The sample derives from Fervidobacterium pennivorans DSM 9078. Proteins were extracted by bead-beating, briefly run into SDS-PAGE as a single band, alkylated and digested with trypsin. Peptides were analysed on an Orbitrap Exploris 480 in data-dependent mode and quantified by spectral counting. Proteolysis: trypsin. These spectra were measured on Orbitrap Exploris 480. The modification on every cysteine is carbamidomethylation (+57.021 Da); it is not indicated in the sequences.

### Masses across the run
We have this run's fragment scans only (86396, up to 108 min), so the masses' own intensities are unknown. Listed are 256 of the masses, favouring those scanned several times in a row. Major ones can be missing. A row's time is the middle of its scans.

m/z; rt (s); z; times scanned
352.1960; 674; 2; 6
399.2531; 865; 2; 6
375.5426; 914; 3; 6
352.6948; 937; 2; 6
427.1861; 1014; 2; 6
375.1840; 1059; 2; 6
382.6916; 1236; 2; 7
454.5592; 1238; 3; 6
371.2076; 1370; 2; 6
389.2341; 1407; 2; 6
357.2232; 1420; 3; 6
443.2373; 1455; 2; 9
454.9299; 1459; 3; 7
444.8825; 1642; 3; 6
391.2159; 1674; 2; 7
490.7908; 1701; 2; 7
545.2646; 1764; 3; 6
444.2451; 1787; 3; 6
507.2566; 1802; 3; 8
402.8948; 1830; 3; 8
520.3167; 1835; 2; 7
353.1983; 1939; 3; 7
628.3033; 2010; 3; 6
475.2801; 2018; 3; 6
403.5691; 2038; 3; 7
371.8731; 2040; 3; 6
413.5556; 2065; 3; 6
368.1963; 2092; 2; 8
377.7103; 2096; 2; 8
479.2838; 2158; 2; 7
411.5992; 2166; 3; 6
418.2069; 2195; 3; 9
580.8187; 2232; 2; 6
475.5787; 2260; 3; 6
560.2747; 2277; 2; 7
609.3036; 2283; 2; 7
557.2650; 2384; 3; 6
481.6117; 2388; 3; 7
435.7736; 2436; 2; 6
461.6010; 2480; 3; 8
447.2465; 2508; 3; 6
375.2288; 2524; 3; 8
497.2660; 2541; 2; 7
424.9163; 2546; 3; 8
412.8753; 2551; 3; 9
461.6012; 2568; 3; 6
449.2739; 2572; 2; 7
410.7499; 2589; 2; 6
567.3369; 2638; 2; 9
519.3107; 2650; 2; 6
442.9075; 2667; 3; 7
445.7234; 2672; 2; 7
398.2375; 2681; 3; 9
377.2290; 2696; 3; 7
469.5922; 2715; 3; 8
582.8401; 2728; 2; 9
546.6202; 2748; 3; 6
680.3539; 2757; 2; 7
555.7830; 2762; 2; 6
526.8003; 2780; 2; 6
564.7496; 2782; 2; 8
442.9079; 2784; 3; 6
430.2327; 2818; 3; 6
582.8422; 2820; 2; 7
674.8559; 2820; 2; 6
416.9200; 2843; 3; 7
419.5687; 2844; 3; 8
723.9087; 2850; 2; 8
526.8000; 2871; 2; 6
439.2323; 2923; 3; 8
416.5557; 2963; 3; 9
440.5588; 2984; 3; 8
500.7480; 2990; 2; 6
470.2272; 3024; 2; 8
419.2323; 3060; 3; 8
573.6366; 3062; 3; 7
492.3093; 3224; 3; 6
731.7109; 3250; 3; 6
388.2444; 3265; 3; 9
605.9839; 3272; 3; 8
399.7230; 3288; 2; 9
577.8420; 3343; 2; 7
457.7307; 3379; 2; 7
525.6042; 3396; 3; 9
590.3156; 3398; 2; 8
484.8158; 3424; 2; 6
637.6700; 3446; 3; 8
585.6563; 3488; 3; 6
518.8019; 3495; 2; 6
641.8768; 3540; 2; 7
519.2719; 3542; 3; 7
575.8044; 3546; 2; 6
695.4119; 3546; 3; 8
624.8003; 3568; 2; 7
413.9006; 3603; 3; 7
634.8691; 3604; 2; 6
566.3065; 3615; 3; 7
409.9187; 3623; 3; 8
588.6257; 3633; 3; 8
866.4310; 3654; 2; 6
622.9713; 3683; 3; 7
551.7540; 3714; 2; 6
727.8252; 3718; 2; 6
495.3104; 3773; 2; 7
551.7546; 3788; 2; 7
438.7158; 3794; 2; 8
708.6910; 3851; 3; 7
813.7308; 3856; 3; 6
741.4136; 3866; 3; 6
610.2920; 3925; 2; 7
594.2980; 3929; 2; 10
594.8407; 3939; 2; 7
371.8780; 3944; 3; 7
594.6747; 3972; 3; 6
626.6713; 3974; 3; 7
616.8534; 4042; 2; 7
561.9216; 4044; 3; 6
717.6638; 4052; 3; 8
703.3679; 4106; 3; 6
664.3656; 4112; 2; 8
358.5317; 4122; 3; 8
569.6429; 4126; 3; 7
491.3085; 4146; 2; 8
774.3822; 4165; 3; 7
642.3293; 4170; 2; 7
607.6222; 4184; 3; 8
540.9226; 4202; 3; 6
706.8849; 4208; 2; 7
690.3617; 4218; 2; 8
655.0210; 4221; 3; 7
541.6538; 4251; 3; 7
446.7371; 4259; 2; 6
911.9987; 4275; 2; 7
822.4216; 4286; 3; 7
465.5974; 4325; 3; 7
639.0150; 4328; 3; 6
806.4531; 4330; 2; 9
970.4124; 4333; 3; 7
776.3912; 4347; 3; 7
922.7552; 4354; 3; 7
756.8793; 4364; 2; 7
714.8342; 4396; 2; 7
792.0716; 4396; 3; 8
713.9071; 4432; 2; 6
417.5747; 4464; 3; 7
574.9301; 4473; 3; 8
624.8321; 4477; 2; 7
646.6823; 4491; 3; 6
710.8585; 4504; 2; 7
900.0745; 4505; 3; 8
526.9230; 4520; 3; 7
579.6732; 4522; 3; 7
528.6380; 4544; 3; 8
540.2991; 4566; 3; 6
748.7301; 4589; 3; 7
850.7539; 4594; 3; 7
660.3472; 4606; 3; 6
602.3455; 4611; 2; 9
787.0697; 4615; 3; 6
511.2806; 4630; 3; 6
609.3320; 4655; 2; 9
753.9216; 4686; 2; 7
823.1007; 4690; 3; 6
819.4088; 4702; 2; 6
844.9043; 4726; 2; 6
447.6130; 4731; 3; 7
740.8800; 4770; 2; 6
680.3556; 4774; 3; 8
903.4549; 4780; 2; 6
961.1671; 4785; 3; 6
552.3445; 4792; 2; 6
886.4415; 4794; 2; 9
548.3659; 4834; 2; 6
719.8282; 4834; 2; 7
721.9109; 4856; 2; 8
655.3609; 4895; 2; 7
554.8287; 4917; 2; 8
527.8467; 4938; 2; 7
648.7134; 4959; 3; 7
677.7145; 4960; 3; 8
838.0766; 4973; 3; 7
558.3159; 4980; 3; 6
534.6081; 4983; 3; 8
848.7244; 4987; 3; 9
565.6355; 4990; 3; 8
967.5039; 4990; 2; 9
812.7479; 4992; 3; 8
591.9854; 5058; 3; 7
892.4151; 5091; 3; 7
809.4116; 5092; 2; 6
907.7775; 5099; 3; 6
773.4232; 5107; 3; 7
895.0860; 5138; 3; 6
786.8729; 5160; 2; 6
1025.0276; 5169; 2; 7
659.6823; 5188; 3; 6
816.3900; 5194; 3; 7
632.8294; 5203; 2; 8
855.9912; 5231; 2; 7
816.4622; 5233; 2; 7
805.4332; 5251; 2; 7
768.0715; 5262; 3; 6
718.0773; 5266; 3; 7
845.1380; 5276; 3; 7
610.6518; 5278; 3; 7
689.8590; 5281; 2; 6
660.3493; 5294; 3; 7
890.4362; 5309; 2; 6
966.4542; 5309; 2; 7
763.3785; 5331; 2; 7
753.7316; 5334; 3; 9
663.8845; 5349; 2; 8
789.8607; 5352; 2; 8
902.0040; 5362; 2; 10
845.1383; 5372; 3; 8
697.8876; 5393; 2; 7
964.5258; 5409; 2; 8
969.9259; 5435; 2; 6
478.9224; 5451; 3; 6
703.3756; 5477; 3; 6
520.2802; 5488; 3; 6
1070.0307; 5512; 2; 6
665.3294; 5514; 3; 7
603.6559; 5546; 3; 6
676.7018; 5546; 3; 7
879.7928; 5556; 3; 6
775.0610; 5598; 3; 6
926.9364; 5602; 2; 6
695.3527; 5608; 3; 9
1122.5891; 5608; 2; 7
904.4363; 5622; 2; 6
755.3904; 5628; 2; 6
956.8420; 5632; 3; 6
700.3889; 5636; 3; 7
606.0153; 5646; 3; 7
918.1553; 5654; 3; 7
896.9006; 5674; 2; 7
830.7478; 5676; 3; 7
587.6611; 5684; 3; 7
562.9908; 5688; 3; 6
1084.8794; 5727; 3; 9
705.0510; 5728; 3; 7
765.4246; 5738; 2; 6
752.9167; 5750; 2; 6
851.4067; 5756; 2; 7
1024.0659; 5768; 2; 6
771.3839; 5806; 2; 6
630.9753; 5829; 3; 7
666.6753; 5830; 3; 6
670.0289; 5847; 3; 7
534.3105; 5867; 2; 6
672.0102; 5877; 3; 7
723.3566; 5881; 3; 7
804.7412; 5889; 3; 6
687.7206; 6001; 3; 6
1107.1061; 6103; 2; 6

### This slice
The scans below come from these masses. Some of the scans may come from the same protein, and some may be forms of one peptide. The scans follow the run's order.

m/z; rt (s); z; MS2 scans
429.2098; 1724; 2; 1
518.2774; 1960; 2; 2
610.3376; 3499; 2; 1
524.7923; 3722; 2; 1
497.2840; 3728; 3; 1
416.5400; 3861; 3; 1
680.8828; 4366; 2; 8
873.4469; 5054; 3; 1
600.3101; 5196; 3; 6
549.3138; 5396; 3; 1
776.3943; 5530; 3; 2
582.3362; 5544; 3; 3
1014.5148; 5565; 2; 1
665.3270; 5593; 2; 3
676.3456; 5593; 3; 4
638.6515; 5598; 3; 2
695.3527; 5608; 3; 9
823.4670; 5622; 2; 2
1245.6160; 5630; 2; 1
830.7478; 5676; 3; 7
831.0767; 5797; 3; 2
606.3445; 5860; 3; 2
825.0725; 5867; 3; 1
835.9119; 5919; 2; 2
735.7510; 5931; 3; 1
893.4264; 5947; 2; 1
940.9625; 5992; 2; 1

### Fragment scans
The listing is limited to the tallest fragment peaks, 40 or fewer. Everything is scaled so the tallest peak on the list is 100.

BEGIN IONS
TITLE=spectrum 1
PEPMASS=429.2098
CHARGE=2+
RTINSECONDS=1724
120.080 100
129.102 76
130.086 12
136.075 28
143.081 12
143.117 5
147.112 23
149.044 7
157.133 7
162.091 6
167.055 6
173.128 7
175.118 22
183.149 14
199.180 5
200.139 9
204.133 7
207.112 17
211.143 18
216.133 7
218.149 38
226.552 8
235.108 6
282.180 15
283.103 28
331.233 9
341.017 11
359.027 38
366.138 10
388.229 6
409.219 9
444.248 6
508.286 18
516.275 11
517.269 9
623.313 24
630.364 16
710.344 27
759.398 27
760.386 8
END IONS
Potential peptides: {"FSDVYAR": "99%"}
Protein: ABC-type dipeptide transport system, periplasmic component (Ferpe_0761, H9UBI5)
Interpreted peaks: y1 = 175.118, y3 = 409.219, y4 = 508.286, y5 = 623.313, y6 = 710.344, b2 = 235.108, a2 = 207.112, F immonium = 120.080, Y immonium = 136.075

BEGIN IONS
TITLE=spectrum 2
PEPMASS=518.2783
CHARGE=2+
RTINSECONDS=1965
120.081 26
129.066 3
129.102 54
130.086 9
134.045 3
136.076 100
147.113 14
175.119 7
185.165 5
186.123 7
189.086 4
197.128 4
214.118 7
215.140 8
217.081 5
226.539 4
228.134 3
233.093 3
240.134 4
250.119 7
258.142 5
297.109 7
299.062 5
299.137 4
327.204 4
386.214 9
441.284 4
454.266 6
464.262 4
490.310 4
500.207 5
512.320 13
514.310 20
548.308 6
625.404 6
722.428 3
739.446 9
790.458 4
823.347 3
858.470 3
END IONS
Potential peptides: {"KAVAAAINYD": "80%"}
Protein: ABC-type dipeptide transport system, periplasmic component (Ferpe_0761, H9UBI5), if the peptide is right
Interpreted peaks: y1 = 134.045, y2 = 297.109, b5 = 441.284, b6 = 512.320, b7 = 625.404, b8 = 739.446, int AAA = 214.118, int AAAI = 327.204, Y immonium = 136.076

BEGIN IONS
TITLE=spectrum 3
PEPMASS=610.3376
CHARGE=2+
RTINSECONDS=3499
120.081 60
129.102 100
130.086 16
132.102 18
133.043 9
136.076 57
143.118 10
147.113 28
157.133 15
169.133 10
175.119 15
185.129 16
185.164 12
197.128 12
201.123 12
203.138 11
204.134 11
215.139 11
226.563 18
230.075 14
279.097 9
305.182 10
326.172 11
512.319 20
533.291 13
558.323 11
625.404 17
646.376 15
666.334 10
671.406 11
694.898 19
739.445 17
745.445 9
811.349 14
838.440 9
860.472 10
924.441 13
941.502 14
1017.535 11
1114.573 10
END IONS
Potential peptides: {"KAVAAAINYDAL": "90%"}
Protein: ABC-type dipeptide transport system, periplasmic component (Ferpe_0761, H9UBI5)
Interpreted peaks: y1 = 132.102, y2 = 203.138, b6 = 512.319, b7 = 625.404, b8 = 739.445, b10 = 1017.535, y2-18 = 185.129, Y immonium = 136.076

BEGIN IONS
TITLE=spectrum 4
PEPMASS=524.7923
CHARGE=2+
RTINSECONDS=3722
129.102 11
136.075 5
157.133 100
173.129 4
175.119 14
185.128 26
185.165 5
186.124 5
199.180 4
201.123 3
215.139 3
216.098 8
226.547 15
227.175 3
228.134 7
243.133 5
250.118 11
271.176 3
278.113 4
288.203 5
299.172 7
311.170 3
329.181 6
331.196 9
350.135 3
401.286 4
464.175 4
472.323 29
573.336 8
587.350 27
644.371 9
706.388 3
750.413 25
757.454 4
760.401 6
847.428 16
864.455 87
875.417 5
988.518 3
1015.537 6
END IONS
Potential peptides: {"AINYDALIR": "99%"}
Protein: ABC-type dipeptide transport system, periplasmic component (Ferpe_0761, H9UBI5)
Interpreted peaks: y1 = 175.119, y2 = 288.203, y3 = 401.286, y4 = 472.323, y5 = 587.350, y6 = 750.413, y7 = 864.455, b2 = 185.128, b3 = 299.172, y7-17 = 847.428, a2 = 157.133, a3 = 271.176, int LI-28 = 199.180, int LI = 227.175, int IN = 228.134, int NY-28 = 250.118, int NY = 278.113, int YDA = 350.135, int NYDA = 464.175, Y immonium = 136.075

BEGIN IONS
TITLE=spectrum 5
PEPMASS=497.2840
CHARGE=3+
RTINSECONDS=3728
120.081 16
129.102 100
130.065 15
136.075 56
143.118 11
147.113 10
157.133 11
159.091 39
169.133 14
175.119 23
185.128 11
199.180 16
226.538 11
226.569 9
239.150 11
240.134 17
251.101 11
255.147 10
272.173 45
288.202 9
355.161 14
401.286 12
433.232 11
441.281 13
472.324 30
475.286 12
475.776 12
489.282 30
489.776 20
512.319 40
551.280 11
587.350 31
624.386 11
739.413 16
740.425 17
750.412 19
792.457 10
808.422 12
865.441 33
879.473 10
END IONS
Relative to scan 4, the neutral mass is about 441.26 Da heavier. The peaks in common include scan 4's y1, y2, y3, y4, y5 and y6. Moved by the same mass: that scan's b3 to 740.425 (b8 here).
Potential peptides: {"KAVAAAIN[+0.9840]YDALIR": "99%"}
Protein: ABC-type dipeptide transport system, periplasmic component (Ferpe_0761, H9UBI5)
Interpreted peaks: y1 = 175.119, y2 = 288.202, y3 = 401.286, y4 = 472.324, y5 = 587.350, y6 = 750.412, y7 = 865.441, b5 = 441.281, b6 = 512.319, b8 = 740.425, Y immonium = 136.075

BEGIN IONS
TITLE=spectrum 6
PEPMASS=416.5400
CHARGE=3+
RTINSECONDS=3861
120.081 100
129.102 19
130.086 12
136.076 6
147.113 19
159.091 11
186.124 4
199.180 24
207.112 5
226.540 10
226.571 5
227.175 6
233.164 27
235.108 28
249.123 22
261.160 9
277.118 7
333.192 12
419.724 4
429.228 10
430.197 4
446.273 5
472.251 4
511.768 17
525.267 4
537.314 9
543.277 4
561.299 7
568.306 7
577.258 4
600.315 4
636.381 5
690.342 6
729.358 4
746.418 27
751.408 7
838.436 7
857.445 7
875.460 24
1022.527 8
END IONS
Potential peptides: {"DFFSDVYARK": "99%"}
Protein: ABC-type dipeptide transport system, periplasmic component (Ferpe_0761, H9UBI5)
Interpreted peaks: y1 = 147.113, y4 = 537.314, y5 = 636.381, y6 = 751.408, y7 = 838.436, y7^2+ = 419.724, y1-18 = 129.102, y1-17 = 130.086, a2 = 235.108, F immonium = 120.081, Y immonium = 136.076

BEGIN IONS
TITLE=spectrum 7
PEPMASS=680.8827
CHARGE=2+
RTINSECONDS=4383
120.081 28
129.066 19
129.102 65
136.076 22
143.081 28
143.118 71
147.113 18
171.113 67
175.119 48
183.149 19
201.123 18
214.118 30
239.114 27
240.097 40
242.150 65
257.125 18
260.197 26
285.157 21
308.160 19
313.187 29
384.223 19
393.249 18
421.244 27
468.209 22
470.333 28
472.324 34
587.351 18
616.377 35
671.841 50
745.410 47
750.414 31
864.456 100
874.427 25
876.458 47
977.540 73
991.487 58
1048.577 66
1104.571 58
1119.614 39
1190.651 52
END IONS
Against scan 4, this peptide measures about 312.18 Da heavier. Shared peaks include scan 4's y1, y4, y5, y6 and y7.
Potential peptides: {"AVAAAINYDALIR": "99%"}
Protein: ABC-type dipeptide transport system, periplasmic component (Ferpe_0761, H9UBI5)
Interpreted peaks: y1 = 175.119, y4 = 472.324, y5 = 587.351, y6 = 750.414, y7 = 864.456, y8 = 977.540, y9 = 1048.577, y10 = 1119.614, y11 = 1190.651, b2 = 171.113, b3 = 242.150, b4 = 313.187, b5 = 384.223, a2 = 143.118, int AA = 143.081, int AAA = 214.118, Y immonium = 136.076

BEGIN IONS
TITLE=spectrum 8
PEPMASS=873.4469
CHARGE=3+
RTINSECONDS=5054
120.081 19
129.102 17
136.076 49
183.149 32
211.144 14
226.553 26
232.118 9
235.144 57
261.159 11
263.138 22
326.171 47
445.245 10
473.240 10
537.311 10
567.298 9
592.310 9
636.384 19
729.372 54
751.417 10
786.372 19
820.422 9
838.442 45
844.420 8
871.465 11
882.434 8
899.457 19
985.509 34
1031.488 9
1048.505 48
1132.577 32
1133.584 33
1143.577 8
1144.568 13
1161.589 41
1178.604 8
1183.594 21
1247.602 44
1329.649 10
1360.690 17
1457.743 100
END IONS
Relative to scan 6, the neutral mass is about 1370.72 Da heavier. The peaks in common include that scan's y4, y5, y6 and y7.
Potential peptides: {"YVGSGKLDGNGIPLDFFSDVYARK": "99%"}
Protein: ABC-type dipeptide transport system, periplasmic component (Ferpe_0761, H9UBI5)
Interpreted peaks: y4 = 537.311, y5 = 636.384, y6 = 751.417, y7 = 838.442, y8 = 985.509, y9 = 1132.577, y10 = 1247.602, y11 = 1360.690, y12 = 1457.743, y12^2+ = 729.372, y22^2+ = 1178.604, b2 = 263.138, b6 = 592.310, b8 = 820.422, b11 = 1048.505, b12 = 1161.589, y1-18 = 129.102, b11-17 = 1031.488, b12-18 = 1143.577, b12-17 = 1144.568, b17-17^2+ = 882.434, a2 = 235.144, int IP-28 = 183.149, int IP = 211.144, int PLD = 326.171, int PLDF = 473.240, F immonium = 120.081, Y immonium = 136.076, y9 isotope = 1133.584

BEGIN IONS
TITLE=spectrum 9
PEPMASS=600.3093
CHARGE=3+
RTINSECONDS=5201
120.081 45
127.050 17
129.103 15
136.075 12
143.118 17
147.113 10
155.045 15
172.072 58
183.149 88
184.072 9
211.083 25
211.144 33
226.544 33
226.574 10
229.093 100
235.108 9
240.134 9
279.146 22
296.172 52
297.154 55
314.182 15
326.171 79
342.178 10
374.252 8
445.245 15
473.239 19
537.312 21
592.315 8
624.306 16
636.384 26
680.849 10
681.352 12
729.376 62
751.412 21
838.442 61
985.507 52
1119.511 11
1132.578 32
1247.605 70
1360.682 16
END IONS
Against scan 6, the neutral mass is about 551.31 Da heavier. Shared peaks include scan 6's y1, y4, y5, y6 and y7.
Potential peptides: {"GNGIPLDFFSDVYARK": "99%"}
Protein: ABC-type dipeptide transport system, periplasmic component (Ferpe_0761, H9UBI5)
Interpreted peaks: y1 = 147.113, y3 = 374.252, y4 = 537.312, y5 = 636.384, y6 = 751.412, y7 = 838.442, y8 = 985.507, y9 = 1132.578, y10 = 1247.605, y10^2+ = 624.306, y11 = 1360.682, y11^2+ = 680.849, y12^2+ = 729.376, b2 = 172.072, b3 = 229.093, b4 = 342.178, y1-18 = 129.103, b2-17 = 155.045, b3-18 = 211.083, a4 = 314.182, int IP-28 = 183.149, int IP = 211.144, int FS = 235.108, int PLD = 326.171, int PLDF = 473.239, F immonium = 120.081, Y immonium = 136.075, y11^2+ isotope = 681.352

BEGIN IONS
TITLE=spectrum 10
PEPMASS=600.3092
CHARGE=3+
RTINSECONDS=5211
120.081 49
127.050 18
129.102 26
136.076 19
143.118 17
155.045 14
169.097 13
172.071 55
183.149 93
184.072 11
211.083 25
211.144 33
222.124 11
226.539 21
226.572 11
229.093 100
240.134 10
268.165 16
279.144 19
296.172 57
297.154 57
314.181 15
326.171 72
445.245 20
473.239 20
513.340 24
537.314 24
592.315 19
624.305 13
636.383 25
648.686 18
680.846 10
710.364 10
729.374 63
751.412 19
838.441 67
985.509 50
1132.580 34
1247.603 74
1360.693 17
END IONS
Same precursor as scan 9 and at about the same time. Recurring here: that scan's y7, y8, y9, y10, y10^2+, y11, y11^2+ and y12^2+.
Potential peptides: {"GNGIPLDFFSDVYARK": "99%"}
Protein: ABC-type dipeptide transport system, periplasmic component (Ferpe_0761, H9UBI5)
Interpreted peaks: y4 = 537.314, y5 = 636.383, y6 = 751.412, y7 = 838.441, y8 = 985.509, y9 = 1132.580, y10 = 1247.603, y10^2+ = 624.305, y11 = 1360.693, y11^2+ = 680.846, y12^2+ = 729.374, b2 = 172.071, b3 = 229.093, y1-18 = 129.102, b2-17 = 155.045, b3-18 = 211.083, int IP-28 = 183.149, int IP = 211.144, int GIP = 268.165, int PLD = 326.171, int PLDF = 473.239, F immonium = 120.081, Y immonium = 136.076

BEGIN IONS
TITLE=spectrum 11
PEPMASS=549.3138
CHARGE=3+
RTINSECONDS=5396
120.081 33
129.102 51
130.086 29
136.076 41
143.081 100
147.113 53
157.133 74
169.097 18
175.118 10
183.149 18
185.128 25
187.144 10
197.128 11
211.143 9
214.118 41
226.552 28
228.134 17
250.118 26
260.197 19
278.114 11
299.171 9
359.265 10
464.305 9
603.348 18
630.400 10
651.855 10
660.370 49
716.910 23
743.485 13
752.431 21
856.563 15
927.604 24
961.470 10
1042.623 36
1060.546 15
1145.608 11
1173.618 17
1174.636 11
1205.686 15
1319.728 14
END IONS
Potential peptides: {"AAAINYDALIRDVLK": "99%"}
Protein: ABC-type dipeptide transport system, periplasmic component (Ferpe_0761, H9UBI5)
Interpreted peaks: y1 = 147.113, y2 = 260.197, y3 = 359.265, y5 = 630.400, y7 = 856.563, y8 = 927.604, y8^2+ = 464.305, y9 = 1042.623, y10 = 1205.686, y10^2+ = 603.348, y11 = 1319.728, y11^2+ = 660.370, y12^2+ = 716.910, y13^2+ = 752.431, b2 = 143.081, b3 = 214.118, y1-18 = 129.102, y1-17 = 130.086, y11-17^2+ = 651.855, int AI-28 = 157.133, int AI = 185.128, int IN = 228.134, int NY-28 = 250.118, int NY = 278.114, int AIN = 299.171, Y immonium = 136.076

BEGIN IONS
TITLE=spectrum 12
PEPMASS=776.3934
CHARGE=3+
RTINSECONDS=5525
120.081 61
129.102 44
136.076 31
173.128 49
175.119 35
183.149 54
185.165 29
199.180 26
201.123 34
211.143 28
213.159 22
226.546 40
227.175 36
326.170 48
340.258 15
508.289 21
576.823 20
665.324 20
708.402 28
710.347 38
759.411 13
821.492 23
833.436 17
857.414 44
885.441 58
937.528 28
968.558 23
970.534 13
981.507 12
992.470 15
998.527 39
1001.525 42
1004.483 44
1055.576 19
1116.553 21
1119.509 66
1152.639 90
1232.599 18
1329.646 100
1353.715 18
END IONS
Against scan 1, this peptide measures about 1469.75 Da heavier. Shared peaks include scan 1's y1, y4 and y6.
Potential peptides: {"VGSGKLDGNGIPLDFFSDVYAR": "90%"}
Protein: ABC-type dipeptide transport system, periplasmic component (Ferpe_0761, H9UBI5)
Interpreted peaks: y1 = 175.119, y4 = 508.289, y6 = 710.347, y7 = 857.414, y8 = 1004.483, y9 = 1119.509, y10 = 1232.599, y11 = 1329.646, y11^2+ = 665.324, b10 = 885.441, b11 = 998.527, b11-17 = 981.507, a2 = 129.102, a11 = 970.534, int IP-28 = 183.149, int IP = 211.143, int PLD = 326.170, F immonium = 120.081, Y immonium = 136.076

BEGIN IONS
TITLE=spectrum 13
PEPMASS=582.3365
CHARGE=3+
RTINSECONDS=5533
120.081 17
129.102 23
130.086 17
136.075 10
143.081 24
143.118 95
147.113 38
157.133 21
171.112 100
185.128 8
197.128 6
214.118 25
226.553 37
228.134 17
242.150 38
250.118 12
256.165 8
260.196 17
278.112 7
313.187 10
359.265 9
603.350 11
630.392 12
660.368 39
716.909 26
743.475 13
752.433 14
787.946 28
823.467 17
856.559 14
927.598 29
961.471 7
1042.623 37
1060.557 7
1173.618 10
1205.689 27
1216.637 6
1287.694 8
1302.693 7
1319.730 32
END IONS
Relative to scan 11, this peptide measures about 99.07 Da heavier. Shared peaks include that scan's y8, y9, y10, y10^2+, y11, y11^2+, y12^2+ and y13^2+. Shifted by that mass: scan 11's b2 to 242.150 (b3 here), b3 to 313.187 (b4 here).
Potential peptides: {"VAAAINYDALIRDVLK": "99%"}
Protein: ABC-type dipeptide transport system, periplasmic component (Ferpe_0761, H9UBI5)
Interpreted peaks: y1 = 147.113, y2 = 260.196, y3 = 359.265, y5 = 630.392, y6 = 743.475, y7 = 856.559, y8 = 927.598, y9 = 1042.623, y10 = 1205.689, y10^2+ = 603.350, y11 = 1319.730, y11^2+ = 660.368, y12^2+ = 716.909, y13^2+ = 752.433, y14^2+ = 787.946, y15^2+ = 823.467, b2 = 171.112, b3 = 242.150, b4 = 313.187, y1-18 = 129.102, y1-17 = 130.086, y11-17 = 1302.693, a2 = 143.118, int AA = 143.081, int AI-28 = 157.133, int AI = 185.128, int AAA = 214.118, int IN = 228.134, int NY-28 = 250.118, int AAI = 256.165, int NY = 278.112, Y immonium = 136.075

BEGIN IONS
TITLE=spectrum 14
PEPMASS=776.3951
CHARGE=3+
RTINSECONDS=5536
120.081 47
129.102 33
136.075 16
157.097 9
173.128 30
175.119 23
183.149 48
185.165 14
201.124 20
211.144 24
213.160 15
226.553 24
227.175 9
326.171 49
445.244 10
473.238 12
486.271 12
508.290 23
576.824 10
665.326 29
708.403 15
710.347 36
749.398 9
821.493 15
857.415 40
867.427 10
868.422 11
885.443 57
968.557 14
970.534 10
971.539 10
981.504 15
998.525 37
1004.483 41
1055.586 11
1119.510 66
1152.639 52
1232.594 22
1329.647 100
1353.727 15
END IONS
The same precursor as scan 12 and at about the same time. Shared peaks include that scan's y4, y6, y7, y8, y9, y10, y11 and y11^2+.
Potential peptides: {"VGSGKLDGNGIPLDFFSDVYAR": "90%"}
Protein: ABC-type dipeptide transport system, periplasmic component (Ferpe_0761, H9UBI5)
Interpreted peaks: y1 = 175.119, y4 = 508.290, y6 = 710.347, y7 = 857.415, y8 = 1004.483, y9 = 1119.510, y10 = 1232.594, y11 = 1329.647, y11^2+ = 665.326, b2 = 157.097, b10 = 885.443, b11 = 998.525, b10-18 = 867.427, b10-17 = 868.422, b11-17 = 981.504, a2 = 129.102, a11 = 970.534, int IP-28 = 183.149, int IP = 211.144, int PLD = 326.171, int PLDF = 473.238, F immonium = 120.081, Y immonium = 136.075, a11 isotope = 971.539

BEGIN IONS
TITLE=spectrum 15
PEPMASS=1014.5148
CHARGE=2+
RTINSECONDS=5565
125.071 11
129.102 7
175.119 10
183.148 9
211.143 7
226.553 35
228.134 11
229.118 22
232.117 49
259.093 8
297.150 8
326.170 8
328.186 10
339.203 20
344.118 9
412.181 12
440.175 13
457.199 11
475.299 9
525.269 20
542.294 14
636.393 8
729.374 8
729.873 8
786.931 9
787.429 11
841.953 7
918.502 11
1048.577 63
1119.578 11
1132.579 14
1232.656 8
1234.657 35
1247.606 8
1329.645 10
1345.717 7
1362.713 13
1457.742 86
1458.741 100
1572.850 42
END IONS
Potential peptides: {"LDGNGIPLDFFSDVYARK via the M+1 peak": "90%"}
Protein: ABC-type dipeptide transport system, periplasmic component (Ferpe_0761, H9UBI5)
Interpreted peaks: y9 = 1132.579, y10 = 1247.606, y12 = 1457.742, y12^2+ = 729.374, b2 = 229.118, b5 = 457.199, y1-18 = 129.102, b5-17 = 440.175, int PLD = 326.170, int DGNG = 344.118, y12^2+ isotope = 729.873, y12 isotope = 1458.741

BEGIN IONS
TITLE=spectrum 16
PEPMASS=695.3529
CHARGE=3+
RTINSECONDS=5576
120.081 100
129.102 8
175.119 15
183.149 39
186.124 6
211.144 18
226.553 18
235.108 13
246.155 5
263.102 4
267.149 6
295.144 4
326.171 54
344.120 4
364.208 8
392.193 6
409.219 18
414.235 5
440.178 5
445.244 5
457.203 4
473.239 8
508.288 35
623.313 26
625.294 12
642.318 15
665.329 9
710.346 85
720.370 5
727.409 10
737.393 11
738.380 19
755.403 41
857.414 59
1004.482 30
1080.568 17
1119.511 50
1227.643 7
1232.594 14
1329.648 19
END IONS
Compared with scan 12, the neutral mass is about 243.12 Da lighter. Recurring here: scan 12's y4, y6, y7, y8, y9, y10, y11 and y11^2+. Moved by the same mass: scan 12's b10 to 642.318 (b7 here), b11 to 755.403 (b8 here).
Potential peptides: {"GKLDGNGIPLDFFSDVYAR": "99%"}
Protein: ABC-type dipeptide transport system, periplasmic component (Ferpe_0761, H9UBI5)
Interpreted peaks: y1 = 175.119, y2 = 246.155, y3 = 409.219, y4 = 508.288, y5 = 623.313, y6 = 710.346, y7 = 857.414, y8 = 1004.482, y9 = 1119.511, y10 = 1232.594, y11 = 1329.648, y11^2+ = 665.329, b2 = 186.124, b4 = 414.235, b7 = 642.318, b8 = 755.403, b11 = 1080.568, b12 = 1227.643, y3-17 = 392.193, b7-17 = 625.294, b8-18 = 737.393, b8-17 = 738.380, a8 = 727.409, int IP-28 = 183.149, int IP = 211.144, int FS = 235.108, int DF = 263.102, int FF-28 = 267.149, int FF = 295.144, int PLD = 326.171, int DGNG = 344.120, int PLDF = 473.239, F immonium = 120.081

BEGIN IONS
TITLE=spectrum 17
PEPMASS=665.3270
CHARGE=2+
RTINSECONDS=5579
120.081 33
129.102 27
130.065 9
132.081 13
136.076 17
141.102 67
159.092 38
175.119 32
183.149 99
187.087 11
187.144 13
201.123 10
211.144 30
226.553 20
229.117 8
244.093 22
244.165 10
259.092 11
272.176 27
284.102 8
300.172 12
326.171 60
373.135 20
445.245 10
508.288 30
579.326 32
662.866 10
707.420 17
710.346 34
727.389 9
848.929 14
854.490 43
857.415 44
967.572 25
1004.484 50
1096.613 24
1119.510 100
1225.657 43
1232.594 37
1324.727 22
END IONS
Relative to scan 1, the neutral mass is about 472.23 Da heavier. Shared peaks include that scan's y1, y4 and y6.
Potential peptides: {"PLDFFSDVYAR": "99%"}
Protein: ABC-type dipeptide transport system, periplasmic component (Ferpe_0761, H9UBI5)
Interpreted peaks: y1 = 175.119, y4 = 508.288, y6 = 710.346, y7 = 857.415, y8 = 1004.484, y9 = 1119.510, y10 = 1232.594, b2 = 211.144, b3 = 326.171, a2 = 183.149, int LD-28 = 201.123, int LD = 229.117, F immonium = 120.081, Y immonium = 136.076

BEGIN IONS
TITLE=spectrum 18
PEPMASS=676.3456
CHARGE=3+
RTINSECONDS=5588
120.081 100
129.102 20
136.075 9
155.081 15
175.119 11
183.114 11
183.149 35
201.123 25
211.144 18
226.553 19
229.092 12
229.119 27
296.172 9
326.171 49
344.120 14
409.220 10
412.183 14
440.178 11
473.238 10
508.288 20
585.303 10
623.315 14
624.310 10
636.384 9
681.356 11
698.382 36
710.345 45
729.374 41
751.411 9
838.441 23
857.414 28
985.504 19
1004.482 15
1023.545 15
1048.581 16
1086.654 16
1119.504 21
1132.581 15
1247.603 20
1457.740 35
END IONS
Compared with scan 9, the neutral mass is about 228.11 Da heavier. Recurring here: scan 9's y5, y6, y7, y8, y9, y10, y10^2+ and y12^2+.
Potential peptides: {"LDGNGIPLDFFSDVYARK": "90%"}
Protein: ABC-type dipeptide transport system, periplasmic component (Ferpe_0761, H9UBI5)
Interpreted peaks: y5 = 636.384, y6 = 751.411, y7 = 838.441, y8 = 985.504, y9 = 1132.581, y10 = 1247.603, y10^2+ = 624.310, y12 = 1457.740, y12^2+ = 729.374, b2 = 229.119, y1-18 = 129.102, b5-17 = 440.178, a2 = 201.123, int IP-28 = 183.149, int IP = 211.144, int GNG = 229.092, int PLD = 326.171, int DGNG = 344.120, int PLDF = 473.238, F immonium = 120.081, Y immonium = 136.075

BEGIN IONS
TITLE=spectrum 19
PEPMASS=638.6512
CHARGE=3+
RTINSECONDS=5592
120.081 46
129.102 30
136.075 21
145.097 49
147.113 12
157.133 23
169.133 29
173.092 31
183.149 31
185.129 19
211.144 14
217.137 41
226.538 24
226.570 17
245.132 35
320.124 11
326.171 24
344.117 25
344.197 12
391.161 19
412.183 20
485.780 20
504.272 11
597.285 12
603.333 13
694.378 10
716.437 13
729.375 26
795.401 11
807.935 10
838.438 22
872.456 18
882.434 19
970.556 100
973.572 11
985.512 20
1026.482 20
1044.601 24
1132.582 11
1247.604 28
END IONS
Compared with scan 18, this peptide measures about 113.08 Da lighter. The peaks in common include that scan's y7, y8, y9, y10 and y12^2+.
Potential peptides: {"DGNGIPLDFFSDVYARK": "90%"}
Protein: ABC-type dipeptide transport system, periplasmic component (Ferpe_0761, H9UBI5)
Interpreted peaks: y1 = 147.113, y7 = 838.438, y8 = 985.512, y9 = 1132.582, y10 = 1247.604, y12^2+ = 729.375, b4 = 344.117, y1-18 = 129.102, int PLD = 326.171, F immonium = 120.081, Y immonium = 136.075

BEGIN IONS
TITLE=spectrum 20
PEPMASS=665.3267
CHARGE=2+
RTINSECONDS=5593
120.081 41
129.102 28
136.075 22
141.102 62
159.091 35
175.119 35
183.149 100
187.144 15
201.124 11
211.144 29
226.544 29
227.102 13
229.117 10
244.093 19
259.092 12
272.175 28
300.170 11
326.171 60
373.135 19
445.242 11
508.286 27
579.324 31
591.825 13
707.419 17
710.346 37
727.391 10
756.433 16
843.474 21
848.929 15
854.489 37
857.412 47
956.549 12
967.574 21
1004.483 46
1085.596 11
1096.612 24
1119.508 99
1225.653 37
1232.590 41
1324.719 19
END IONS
The same precursor as scan 17 and at about the same time. The peaks in common include scan 17's b3, y1, y4, y6, y7, y8, y9 and y10.
Potential peptides: {"PLDFFSDVYAR": "99%"}
Protein: ABC-type dipeptide transport system, periplasmic component (Ferpe_0761, H9UBI5)
Interpreted peaks: y1 = 175.119, y4 = 508.286, y6 = 710.346, y7 = 857.412, y8 = 1004.483, y9 = 1119.508, y10 = 1232.590, b2 = 211.144, b3 = 326.171, a2 = 183.149, int LD-28 = 201.124, int LD = 229.117, F immonium = 120.081, Y immonium = 136.075

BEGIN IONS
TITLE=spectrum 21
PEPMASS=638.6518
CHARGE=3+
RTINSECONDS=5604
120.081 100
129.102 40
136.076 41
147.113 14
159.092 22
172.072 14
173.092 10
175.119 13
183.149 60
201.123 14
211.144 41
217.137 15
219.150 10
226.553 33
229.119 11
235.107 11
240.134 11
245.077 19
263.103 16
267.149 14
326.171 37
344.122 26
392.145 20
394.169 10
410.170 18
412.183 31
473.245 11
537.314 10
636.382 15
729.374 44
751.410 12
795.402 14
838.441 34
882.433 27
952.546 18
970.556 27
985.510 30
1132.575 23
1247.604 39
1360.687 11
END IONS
The same precursor as scan 19 and at about the same time. The peaks in common include that scan's b4, y1, y7, y8, y9, y10 and y12^2+.
Potential peptides: {"DGNGIPLDFFSDVYARK": "99%"}
Protein: ABC-type dipeptide transport system, periplasmic component (Ferpe_0761, H9UBI5)
Interpreted peaks: y1 = 147.113, y4 = 537.314, y5 = 636.382, y6 = 751.410, y7 = 838.441, y8 = 985.510, y9 = 1132.575, y10 = 1247.604, y11 = 1360.687, y12^2+ = 729.374, b4 = 344.122, y1-18 = 129.102, int GN = 172.072, int IP-28 = 183.149, int LD-28 = 201.123, int IP = 211.144, int LD = 229.119, int FS = 235.107, int DF = 263.103, int PLD = 326.171, int DFF = 410.170, F immonium = 120.081, Y immonium = 136.076

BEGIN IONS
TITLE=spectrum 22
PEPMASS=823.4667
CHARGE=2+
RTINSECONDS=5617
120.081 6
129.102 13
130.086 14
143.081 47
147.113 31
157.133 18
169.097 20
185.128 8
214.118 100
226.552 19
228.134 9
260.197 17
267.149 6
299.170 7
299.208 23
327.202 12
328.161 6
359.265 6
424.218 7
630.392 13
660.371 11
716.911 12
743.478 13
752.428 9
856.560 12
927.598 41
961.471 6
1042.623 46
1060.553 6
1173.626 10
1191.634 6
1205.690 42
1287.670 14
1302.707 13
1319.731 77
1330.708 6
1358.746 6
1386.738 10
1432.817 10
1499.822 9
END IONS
Same neutral mass as scan 11, at another charge, but 4 min later. The peaks in common include that scan's y7, y8, y9, y10, y11, y11^2+, y12^2+ and y13^2+.
Potential peptides: {"AAAINYDALIRDVLK": "99%"}
Protein: ABC-type dipeptide transport system, periplasmic component (Ferpe_0761, H9UBI5)
Interpreted peaks: y1 = 147.113, y2 = 260.197, y3 = 359.265, y5 = 630.392, y6 = 743.478, y7 = 856.560, y8 = 927.598, y9 = 1042.623, y10 = 1205.690, y11 = 1319.731, y11^2+ = 660.371, y12 = 1432.817, y12^2+ = 716.911, y13^2+ = 752.428, b2 = 143.081, b3 = 214.118, b4 = 327.202, b12 = 1287.670, b13 = 1386.738, b14 = 1499.822, y1-18 = 129.102, y1-17 = 130.086, y11-17 = 1302.707, b5-17 = 424.218, a4 = 299.208, a13 = 1358.746, int AI-28 = 157.133, int AI = 185.128, int IN = 228.134, int AIN = 299.170

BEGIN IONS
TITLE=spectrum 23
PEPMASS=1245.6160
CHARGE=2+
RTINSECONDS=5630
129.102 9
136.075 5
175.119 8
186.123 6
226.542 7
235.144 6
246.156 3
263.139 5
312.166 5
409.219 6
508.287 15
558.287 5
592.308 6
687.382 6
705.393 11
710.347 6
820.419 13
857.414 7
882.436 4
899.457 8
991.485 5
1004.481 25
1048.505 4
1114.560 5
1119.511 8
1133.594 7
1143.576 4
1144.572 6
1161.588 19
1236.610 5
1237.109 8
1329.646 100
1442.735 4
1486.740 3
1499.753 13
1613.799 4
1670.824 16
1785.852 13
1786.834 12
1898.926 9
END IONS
Against scan 8, the neutral mass is about 128.10 Da lighter. The peaks in common include scan 8's b2, b6, b8, b11 and b12. Shifted by that mass: scan 8's y4 to 409.219 (y3 here), y5 to 508.287 (y4 here), y7 to 710.347 (y6 here), y8 to 857.414 (y7 here), y9 to 1004.481 (y8 here).
Potential peptides: {"YVGSGKLDGNGIPLDFFSDVYAR": "99%"}
Protein: ABC-type dipeptide transport system, periplasmic component (Ferpe_0761, H9UBI5)
Interpreted peaks: y1 = 175.119, y2 = 246.156, y3 = 409.219, y4 = 508.287, y6 = 710.347, y7 = 857.414, y8 = 1004.481, y9 = 1119.511, y11 = 1329.646, y12 = 1442.735, y13 = 1499.753, y14 = 1613.799, y15 = 1670.824, y16 = 1785.852, y17 = 1898.926, y21^2+ = 1114.560, b2 = 263.139, b6 = 592.308, b7 = 705.393, b8 = 820.419, b10 = 991.485, b11 = 1048.505, b12 = 1161.588, b15 = 1486.740, b7-18 = 687.382, b12-18 = 1143.576, b12-17 = 1144.572, b17-17^2+ = 882.436, a2 = 235.144, a12 = 1133.594, parent-18^2+ = 1236.610, parent-17^2+ = 1237.109, int GK = 186.123, Y immonium = 136.075

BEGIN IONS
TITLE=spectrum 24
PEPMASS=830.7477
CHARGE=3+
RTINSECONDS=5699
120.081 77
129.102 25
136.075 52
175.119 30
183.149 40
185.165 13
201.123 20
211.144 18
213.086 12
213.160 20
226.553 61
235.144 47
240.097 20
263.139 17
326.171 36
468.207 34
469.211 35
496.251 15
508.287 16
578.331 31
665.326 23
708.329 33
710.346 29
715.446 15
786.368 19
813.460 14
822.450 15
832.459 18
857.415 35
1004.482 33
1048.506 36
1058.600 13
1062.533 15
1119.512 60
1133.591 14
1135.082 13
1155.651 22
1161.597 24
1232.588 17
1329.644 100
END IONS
Same neutral mass as scan 23, in a different charge state. Shared peaks include scan 23's b12, y1, y4, y6, y7, y8, y9 and y11.
Potential peptides: {"YVGSGKLDGNGIPLDFFSDVYAR": "99%"}
Protein: ABC-type dipeptide transport system, periplasmic component (Ferpe_0761, H9UBI5)
Interpreted peaks: y1 = 175.119, y4 = 508.287, y6 = 710.346, y7 = 857.415, y8 = 1004.482, y9 = 1119.512, y10 = 1232.588, y11 = 1329.644, y11^2+ = 665.326, b2 = 263.139, b11 = 1048.506, b12 = 1161.597, a2 = 235.144, a12 = 1133.591, int IP-28 = 183.149, int IP = 211.144, int PLD = 326.171, F immonium = 120.081, Y immonium = 136.075

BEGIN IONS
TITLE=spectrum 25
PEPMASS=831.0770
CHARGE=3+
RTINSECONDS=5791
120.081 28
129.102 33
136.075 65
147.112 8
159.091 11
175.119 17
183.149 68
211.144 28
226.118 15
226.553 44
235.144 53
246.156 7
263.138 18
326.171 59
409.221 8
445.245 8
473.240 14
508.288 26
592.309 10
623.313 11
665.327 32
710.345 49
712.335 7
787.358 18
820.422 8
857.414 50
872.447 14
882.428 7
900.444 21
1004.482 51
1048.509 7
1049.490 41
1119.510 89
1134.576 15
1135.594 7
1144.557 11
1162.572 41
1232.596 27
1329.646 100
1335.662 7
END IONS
Against scan 24, this peptide measures about 0.99 Da heavier. Recurring here: scan 24's y4, y6, y7, y8, y9, y10, y11 and y11^2+. Shifted by that mass: scan 24's b11 to 1049.490, b12 to 1162.572.
Potential peptides: {"YVGSGKLDGN[+0.9840]GIPLDFFSDVYAR": "95%"}
Protein: ABC-type dipeptide transport system, periplasmic component (Ferpe_0761, H9UBI5)
Interpreted peaks: y1 = 175.119, y2 = 246.156, y3 = 409.221, y4 = 508.288, y5 = 623.313, y6 = 710.345, y7 = 857.414, y8 = 1004.482, y9 = 1119.510, y10 = 1232.596, y11 = 1329.646, y11^2+ = 665.327, b2 = 263.138, b6 = 592.309, b8 = 820.422, b11 = 1049.490, b12 = 1162.572, b12-18 = 1144.557, b17-18^2+ = 882.428, a2 = 235.144, a12 = 1134.576, int IP-28 = 183.149, int IP = 211.144, int PLD = 326.171, int PLDF = 473.240, F immonium = 120.081, Y immonium = 136.075

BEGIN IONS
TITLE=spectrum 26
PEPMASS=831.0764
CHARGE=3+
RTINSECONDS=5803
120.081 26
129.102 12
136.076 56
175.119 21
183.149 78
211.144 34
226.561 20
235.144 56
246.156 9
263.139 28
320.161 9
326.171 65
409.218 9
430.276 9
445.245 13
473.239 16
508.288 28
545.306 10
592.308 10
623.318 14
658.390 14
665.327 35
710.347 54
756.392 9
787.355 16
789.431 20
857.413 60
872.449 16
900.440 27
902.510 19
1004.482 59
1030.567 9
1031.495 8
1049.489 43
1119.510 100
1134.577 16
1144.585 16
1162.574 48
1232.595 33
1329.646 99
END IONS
The same precursor as scan 25 and at about the same time. Recurring here: scan 25's y5, y6, y7, y8, y9, y10, y11 and y11^2+.
Potential peptides: {"YVGSGKLDGN[+0.9840]GIPLDFFSDVYAR": "90%"}
Protein: ABC-type dipeptide transport system, periplasmic component (Ferpe_0761, H9UBI5)
Interpreted peaks: y1 = 175.119, y2 = 246.156, y3 = 409.218, y4 = 508.288, y5 = 623.318, y6 = 710.347, y7 = 857.413, y8 = 1004.482, y9 = 1119.510, y10 = 1232.595, y11 = 1329.646, y11^2+ = 665.327, b2 = 263.139, b3 = 320.161, b6 = 592.308, b11 = 1049.489, b12 = 1162.574, a2 = 235.144, a12 = 1134.577, int IP-28 = 183.149, int IP = 211.144, int PLD = 326.171, int PLDF = 473.239, F immonium = 120.081, Y immonium = 136.076

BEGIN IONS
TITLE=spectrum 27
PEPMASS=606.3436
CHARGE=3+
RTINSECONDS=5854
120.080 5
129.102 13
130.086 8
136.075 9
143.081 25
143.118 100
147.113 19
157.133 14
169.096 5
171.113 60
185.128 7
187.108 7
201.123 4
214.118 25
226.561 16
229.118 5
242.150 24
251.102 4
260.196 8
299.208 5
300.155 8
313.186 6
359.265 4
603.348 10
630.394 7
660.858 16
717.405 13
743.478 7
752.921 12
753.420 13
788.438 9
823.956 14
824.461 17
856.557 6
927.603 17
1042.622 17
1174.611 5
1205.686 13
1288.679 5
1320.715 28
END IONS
Relative to scan 13, the neutral mass is about 72.02 Da heavier. Shared peaks include scan 13's y3, y5, y6, y7, y8, y9, y10 and y10^2+. Moved by the same mass, divided by the ion's charge: that scan's y12^2+ to 752.921 (y13^2+ here), y13^2+ to 788.438 (y14^2+ here), y14^2+ to 823.956 (y15^2+ here).
Potential peptides: {"AVAAAIN[+0.9840]YDALIRDVLK": "99%"}
Protein: ABC-type dipeptide transport system, periplasmic component (Ferpe_0761, H9UBI5)
Interpreted peaks: y1 = 147.113, y2 = 260.196, y3 = 359.265, y5 = 630.394, y6 = 743.478, y7 = 856.557, y8 = 927.603, y9 = 1042.622, y10 = 1205.686, y10^2+ = 603.348, y11 = 1320.715, y11^2+ = 660.858, y12^2+ = 717.405, y13^2+ = 752.921, y14^2+ = 788.438, y15^2+ = 823.956, b2 = 171.113, b3 = 242.150, b4 = 313.186, y1-18 = 129.102, y1-17 = 130.086, a2 = 143.118, int AA = 143.081, int AI-28 = 157.133, int AI = 185.128, int IN[+0.9840]-28 = 201.123, int AAA = 214.118, int IN[+0.9840] = 229.118, int AIN[+0.9840] = 300.155, Y immonium = 136.075, y13^2+ isotope = 753.420, y15^2+ isotope = 824.461

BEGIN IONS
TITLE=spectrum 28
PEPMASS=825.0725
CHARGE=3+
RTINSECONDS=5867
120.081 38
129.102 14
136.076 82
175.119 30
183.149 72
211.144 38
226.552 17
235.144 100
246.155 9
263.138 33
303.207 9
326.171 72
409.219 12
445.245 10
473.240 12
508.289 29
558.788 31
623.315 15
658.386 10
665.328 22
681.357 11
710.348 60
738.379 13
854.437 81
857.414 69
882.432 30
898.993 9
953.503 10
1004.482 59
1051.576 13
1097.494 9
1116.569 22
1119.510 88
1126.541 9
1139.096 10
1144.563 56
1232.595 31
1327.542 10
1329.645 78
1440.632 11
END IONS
Against scan 23, the neutral mass is about 17.02 Da lighter. Shared peaks include that scan's y2, y3, y4, y6, y7, y8, y9 and y11. Shifted by that mass: that scan's b12 to 1144.563.
Potential peptides: {"YVGSGKLDGN[-17.0265]GIPLDFFSDVYAR": "60%"}
Protein: ABC-type dipeptide transport system, periplasmic component (Ferpe_0761, H9UBI5), if the peptide is right
Interpreted peaks: y1 = 175.119, y2 = 246.155, y3 = 409.219, y4 = 508.289, y5 = 623.315, y6 = 710.348, y7 = 857.414, y8 = 1004.482, y9 = 1119.510, y10 = 1232.595, y11 = 1329.645, y11^2+ = 665.328, b2 = 263.138, b12 = 1144.563, b17^2+ = 882.432, a2 = 235.144, a12 = 1116.569, int IP-28 = 183.149, int IP = 211.144, int PLD = 326.171, int PLDF = 473.240, F immonium = 120.081, Y immonium = 136.076

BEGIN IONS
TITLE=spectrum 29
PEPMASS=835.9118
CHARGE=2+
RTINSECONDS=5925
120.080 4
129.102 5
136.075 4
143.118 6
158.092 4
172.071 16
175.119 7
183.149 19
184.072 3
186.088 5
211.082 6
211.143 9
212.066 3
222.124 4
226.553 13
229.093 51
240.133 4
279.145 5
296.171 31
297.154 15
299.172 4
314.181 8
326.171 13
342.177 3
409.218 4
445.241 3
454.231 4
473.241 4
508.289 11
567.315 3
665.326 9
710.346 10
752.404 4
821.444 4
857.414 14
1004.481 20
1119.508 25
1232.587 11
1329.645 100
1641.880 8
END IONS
Relative to scan 10, the neutral mass is about 128.10 Da lighter. Shared peaks include scan 10's b2 and b3. Shifted by that mass: scan 10's y4 to 409.218 (y3 here), y5 to 508.289 (y4 here), y7 to 710.346 (y6 here), y8 to 857.414 (y7 here), y9 to 1004.481 (y8 here).
Potential peptides: {"GNGIPLDFFSDVYAR": "99%"}
Protein: ABC-type dipeptide transport system, periplasmic component (Ferpe_0761, H9UBI5)
Interpreted peaks: y1 = 175.119, y3 = 409.218, y4 = 508.289, y6 = 710.346, y7 = 857.414, y8 = 1004.481, y9 = 1119.508, y10 = 1232.587, y11 = 1329.645, y11^2+ = 665.326, b2 = 172.071, b3 = 229.093, b4 = 342.177, y1-17 = 158.092, b3-18 = 211.082, b3-17 = 212.066, a4 = 314.181, int IP-28 = 183.149, int IP = 211.143, int PLD = 326.171, int PLDF = 473.241, F immonium = 120.080, Y immonium = 136.075

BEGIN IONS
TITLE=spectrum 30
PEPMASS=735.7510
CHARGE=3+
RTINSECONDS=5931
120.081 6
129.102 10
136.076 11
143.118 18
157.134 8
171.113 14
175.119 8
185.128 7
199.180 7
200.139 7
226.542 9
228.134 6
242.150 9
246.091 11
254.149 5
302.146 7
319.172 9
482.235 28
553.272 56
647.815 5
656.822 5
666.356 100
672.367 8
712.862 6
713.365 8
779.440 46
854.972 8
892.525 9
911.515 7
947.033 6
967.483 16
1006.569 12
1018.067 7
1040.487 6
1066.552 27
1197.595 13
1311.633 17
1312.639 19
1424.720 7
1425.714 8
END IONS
Compared with scan 27, this peptide measures about 388.22 Da heavier. Shared peaks include that scan's b2 and b3. Moved by the same mass, divided by the ion's charge: scan 27's y11^2+ to 854.972 (y15^2+ here), y12^2+ to 911.515 (y16^2+ here), y13^2+ to 947.033 (y17^2+ here), y15^2+ to 1018.067 (y19^2+ here).
Potential peptides: {"AVAAAINYDALIRDVLKGFGK": "90%"}
Protein: ABC-type dipeptide transport system, periplasmic component (Ferpe_0761, H9UBI5)
Interpreted peaks: y15^2+ = 854.972, y16^2+ = 911.515, y17^2+ = 947.033, y19^2+ = 1018.067, b2 = 171.113, b3 = 242.150, y1-18 = 129.102, a2 = 143.118, F immonium = 120.081, Y immonium = 136.076
Probable second peptide in the scan: GTIGTIHATDVMNLILAYSGR [z=3] - y1 = 175.119, y3 = 319.172, y4 = 482.235, y5 = 553.272, y6 = 666.356, y7 = 779.440, y8 = 892.525, b10 = 967.483, y9 = 1006.569, b11 = 1066.552, b12 = 1197.595, b13 = 1311.633, b14 = 1424.720

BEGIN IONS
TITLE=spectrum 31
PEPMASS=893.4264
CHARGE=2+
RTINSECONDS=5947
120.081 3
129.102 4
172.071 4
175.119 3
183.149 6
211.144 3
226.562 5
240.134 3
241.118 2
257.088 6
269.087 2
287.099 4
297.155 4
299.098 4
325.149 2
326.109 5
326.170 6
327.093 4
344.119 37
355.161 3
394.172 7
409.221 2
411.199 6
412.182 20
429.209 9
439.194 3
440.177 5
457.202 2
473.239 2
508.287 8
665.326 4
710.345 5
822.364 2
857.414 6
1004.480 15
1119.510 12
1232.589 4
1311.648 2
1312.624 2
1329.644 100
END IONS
Relative to scan 29, the neutral mass is about 115.03 Da heavier. Recurring here: scan 29's y4, y6, y7, y8, y9, y10, y11 and y11^2+. Shifted by that mass: that scan's b2 to 287.099 (b3 here), b3 to 344.119 (b4 here), b4 to 457.202 (b5 here).
Potential peptides: {"DGNGIPLDFFSDVYAR": "99%"}
Protein: ABC-type dipeptide transport system, periplasmic component (Ferpe_0761, H9UBI5)
Interpreted peaks: y1 = 175.119, y3 = 409.221, y4 = 508.287, y6 = 710.345, y7 = 857.414, y8 = 1004.480, y9 = 1119.510, y10 = 1232.589, y11 = 1329.644, y11^2+ = 665.326, b3 = 287.099, b4 = 344.119, b5 = 457.202, y11-17 = 1312.624, b3-18 = 269.087, b4-18 = 326.109, b4-17 = 327.093, b5-18 = 439.194, b5-17 = 440.177, a5 = 429.209, int GN = 172.071, int IP-28 = 183.149, int IP = 211.144, int PLD = 326.170, int PLDF = 473.239, F immonium = 120.081

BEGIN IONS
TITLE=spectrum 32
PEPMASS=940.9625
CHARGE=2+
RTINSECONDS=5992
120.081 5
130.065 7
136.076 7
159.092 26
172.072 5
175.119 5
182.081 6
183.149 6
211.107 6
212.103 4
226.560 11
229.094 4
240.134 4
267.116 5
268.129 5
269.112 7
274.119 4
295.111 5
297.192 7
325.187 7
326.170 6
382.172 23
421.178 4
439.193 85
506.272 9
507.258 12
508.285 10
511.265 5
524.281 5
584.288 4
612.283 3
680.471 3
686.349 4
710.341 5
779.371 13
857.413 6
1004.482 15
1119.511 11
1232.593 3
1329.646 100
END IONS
Relative to scan 31, the neutral mass is about 95.07 Da heavier. Recurring here: scan 31's y1, y4, y6, y7, y8, y9, y10 and y11. Shifted by that mass: that scan's b3 to 382.172 (b4 here), b4 to 439.193 (b5 here).
Potential peptides: {"LD[-18.0106]GNGIPLDFFSDVYAR": "85%"}
Protein: ABC-type dipeptide transport system, periplasmic component (Ferpe_0761, H9UBI5)
Interpreted peaks: y1 = 175.119, y4 = 508.285, y6 = 710.341, y7 = 857.413, y8 = 1004.482, y9 = 1119.511, y10 = 1232.593, y11 = 1329.646, b2 = 211.107, b3 = 268.129, b4 = 382.172, b5 = 439.193, b5-18 = 421.178, a3 = 240.134, int GN = 172.072, int GNG = 229.094, int PLD = 326.170, F immonium = 120.081, Y immonium = 136.076

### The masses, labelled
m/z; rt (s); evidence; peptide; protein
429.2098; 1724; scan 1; FSDVYAR; ABC-type dipeptide transport system, periplasmic component (H9UBI5)
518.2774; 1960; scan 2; KAVAAAINYD (uncertain); ABC-type dipeptide transport system, periplasmic component (H9UBI5), if the peptide is right
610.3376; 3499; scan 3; KAVAAAINYDAL; ABC-type dipeptide transport system, periplasmic component (H9UBI5)
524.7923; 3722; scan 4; AINYDALIR; ABC-type dipeptide transport system, periplasmic component (H9UBI5)
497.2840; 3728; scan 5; KAVAAAIN[+0.9840]YDALIR; ABC-type dipeptide transport system, periplasmic component (H9UBI5)
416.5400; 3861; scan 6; DFFSDVYARK; ABC-type dipeptide transport system, periplasmic component (H9UBI5)
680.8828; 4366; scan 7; AVAAAINYDALIR; ABC-type dipeptide transport system, periplasmic component (H9UBI5)
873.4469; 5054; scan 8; YVGSGKLDGNGIPLDFFSDVYARK; ABC-type dipeptide transport system, periplasmic component (H9UBI5)
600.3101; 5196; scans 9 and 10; GNGIPLDFFSDVYARK; ABC-type dipeptide transport system, periplasmic component (H9UBI5)
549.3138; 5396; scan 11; AAAINYDALIRDVLK; ABC-type dipeptide transport system, periplasmic component (H9UBI5)
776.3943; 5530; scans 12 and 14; VGSGKLDGNGIPLDFFSDVYAR; ABC-type dipeptide transport system, periplasmic component (H9UBI5)
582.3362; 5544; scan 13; VAAAINYDALIRDVLK; ABC-type dipeptide transport system, periplasmic component (H9UBI5)
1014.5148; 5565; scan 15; LDGNGIPLDFFSDVYARK via the M+1 peak; ABC-type dipeptide transport system, periplasmic component (H9UBI5)
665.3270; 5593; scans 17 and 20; PLDFFSDVYAR; ABC-type dipeptide transport system, periplasmic component (H9UBI5)
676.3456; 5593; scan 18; LDGNGIPLDFFSDVYARK; ABC-type dipeptide transport system, periplasmic component (H9UBI5)
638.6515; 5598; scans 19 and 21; DGNGIPLDFFSDVYARK; ABC-type dipeptide transport system, periplasmic component (H9UBI5)
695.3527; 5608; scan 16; GKLDGNGIPLDFFSDVYAR; ABC-type dipeptide transport system, periplasmic component (H9UBI5)
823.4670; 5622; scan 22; AAAINYDALIRDVLK; ABC-type dipeptide transport system, periplasmic component (H9UBI5)
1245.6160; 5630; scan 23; YVGSGKLDGNGIPLDFFSDVYAR; ABC-type dipeptide transport system, periplasmic component (H9UBI5)
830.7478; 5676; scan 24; YVGSGKLDGNGIPLDFFSDVYAR; ABC-type dipeptide transport system, periplasmic component (H9UBI5)
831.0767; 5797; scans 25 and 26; YVGSGKLDGN[+0.9840]GIPLDFFSDVYAR; ABC-type dipeptide transport system, periplasmic component (H9UBI5)
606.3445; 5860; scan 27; AVAAAIN[+0.9840]YDALIRDVLK; ABC-type dipeptide transport system, periplasmic component (H9UBI5)
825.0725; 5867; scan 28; YVGSGKLDGN[-17.0265]GIPLDFFSDVYAR (uncertain); ABC-type dipeptide transport system, periplasmic component (H9UBI5), if the peptide is right
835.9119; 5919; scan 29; GNGIPLDFFSDVYAR; ABC-type dipeptide transport system, periplasmic component (H9UBI5)
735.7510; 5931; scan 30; AVAAAINYDALIRDVLKGFGK; ABC-type dipeptide transport system, periplasmic component (H9UBI5)
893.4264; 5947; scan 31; DGNGIPLDFFSDVYAR; ABC-type dipeptide transport system, periplasmic component (H9UBI5)
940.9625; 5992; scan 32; LD[-18.0106]GNGIPLDFFSDVYAR; ABC-type dipeptide transport system, periplasmic component (H9UBI5)

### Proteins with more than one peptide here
- Scans 1, 3, 4, 5, 6, 7, 8, 9, 10, 11, 12, 13, 14, 15, 16, 17, 18, 19, 20, 21, 22, 23, 24, 25, 26, 27, 29, 30, 31 and 32: 21 peptides of ABC-type dipeptide transport system, periplasmic component (Ferpe_0761, H9UBI5). These scans cover residues 352-396 of its 615 residues. Scans 2 and 28 may belong here too.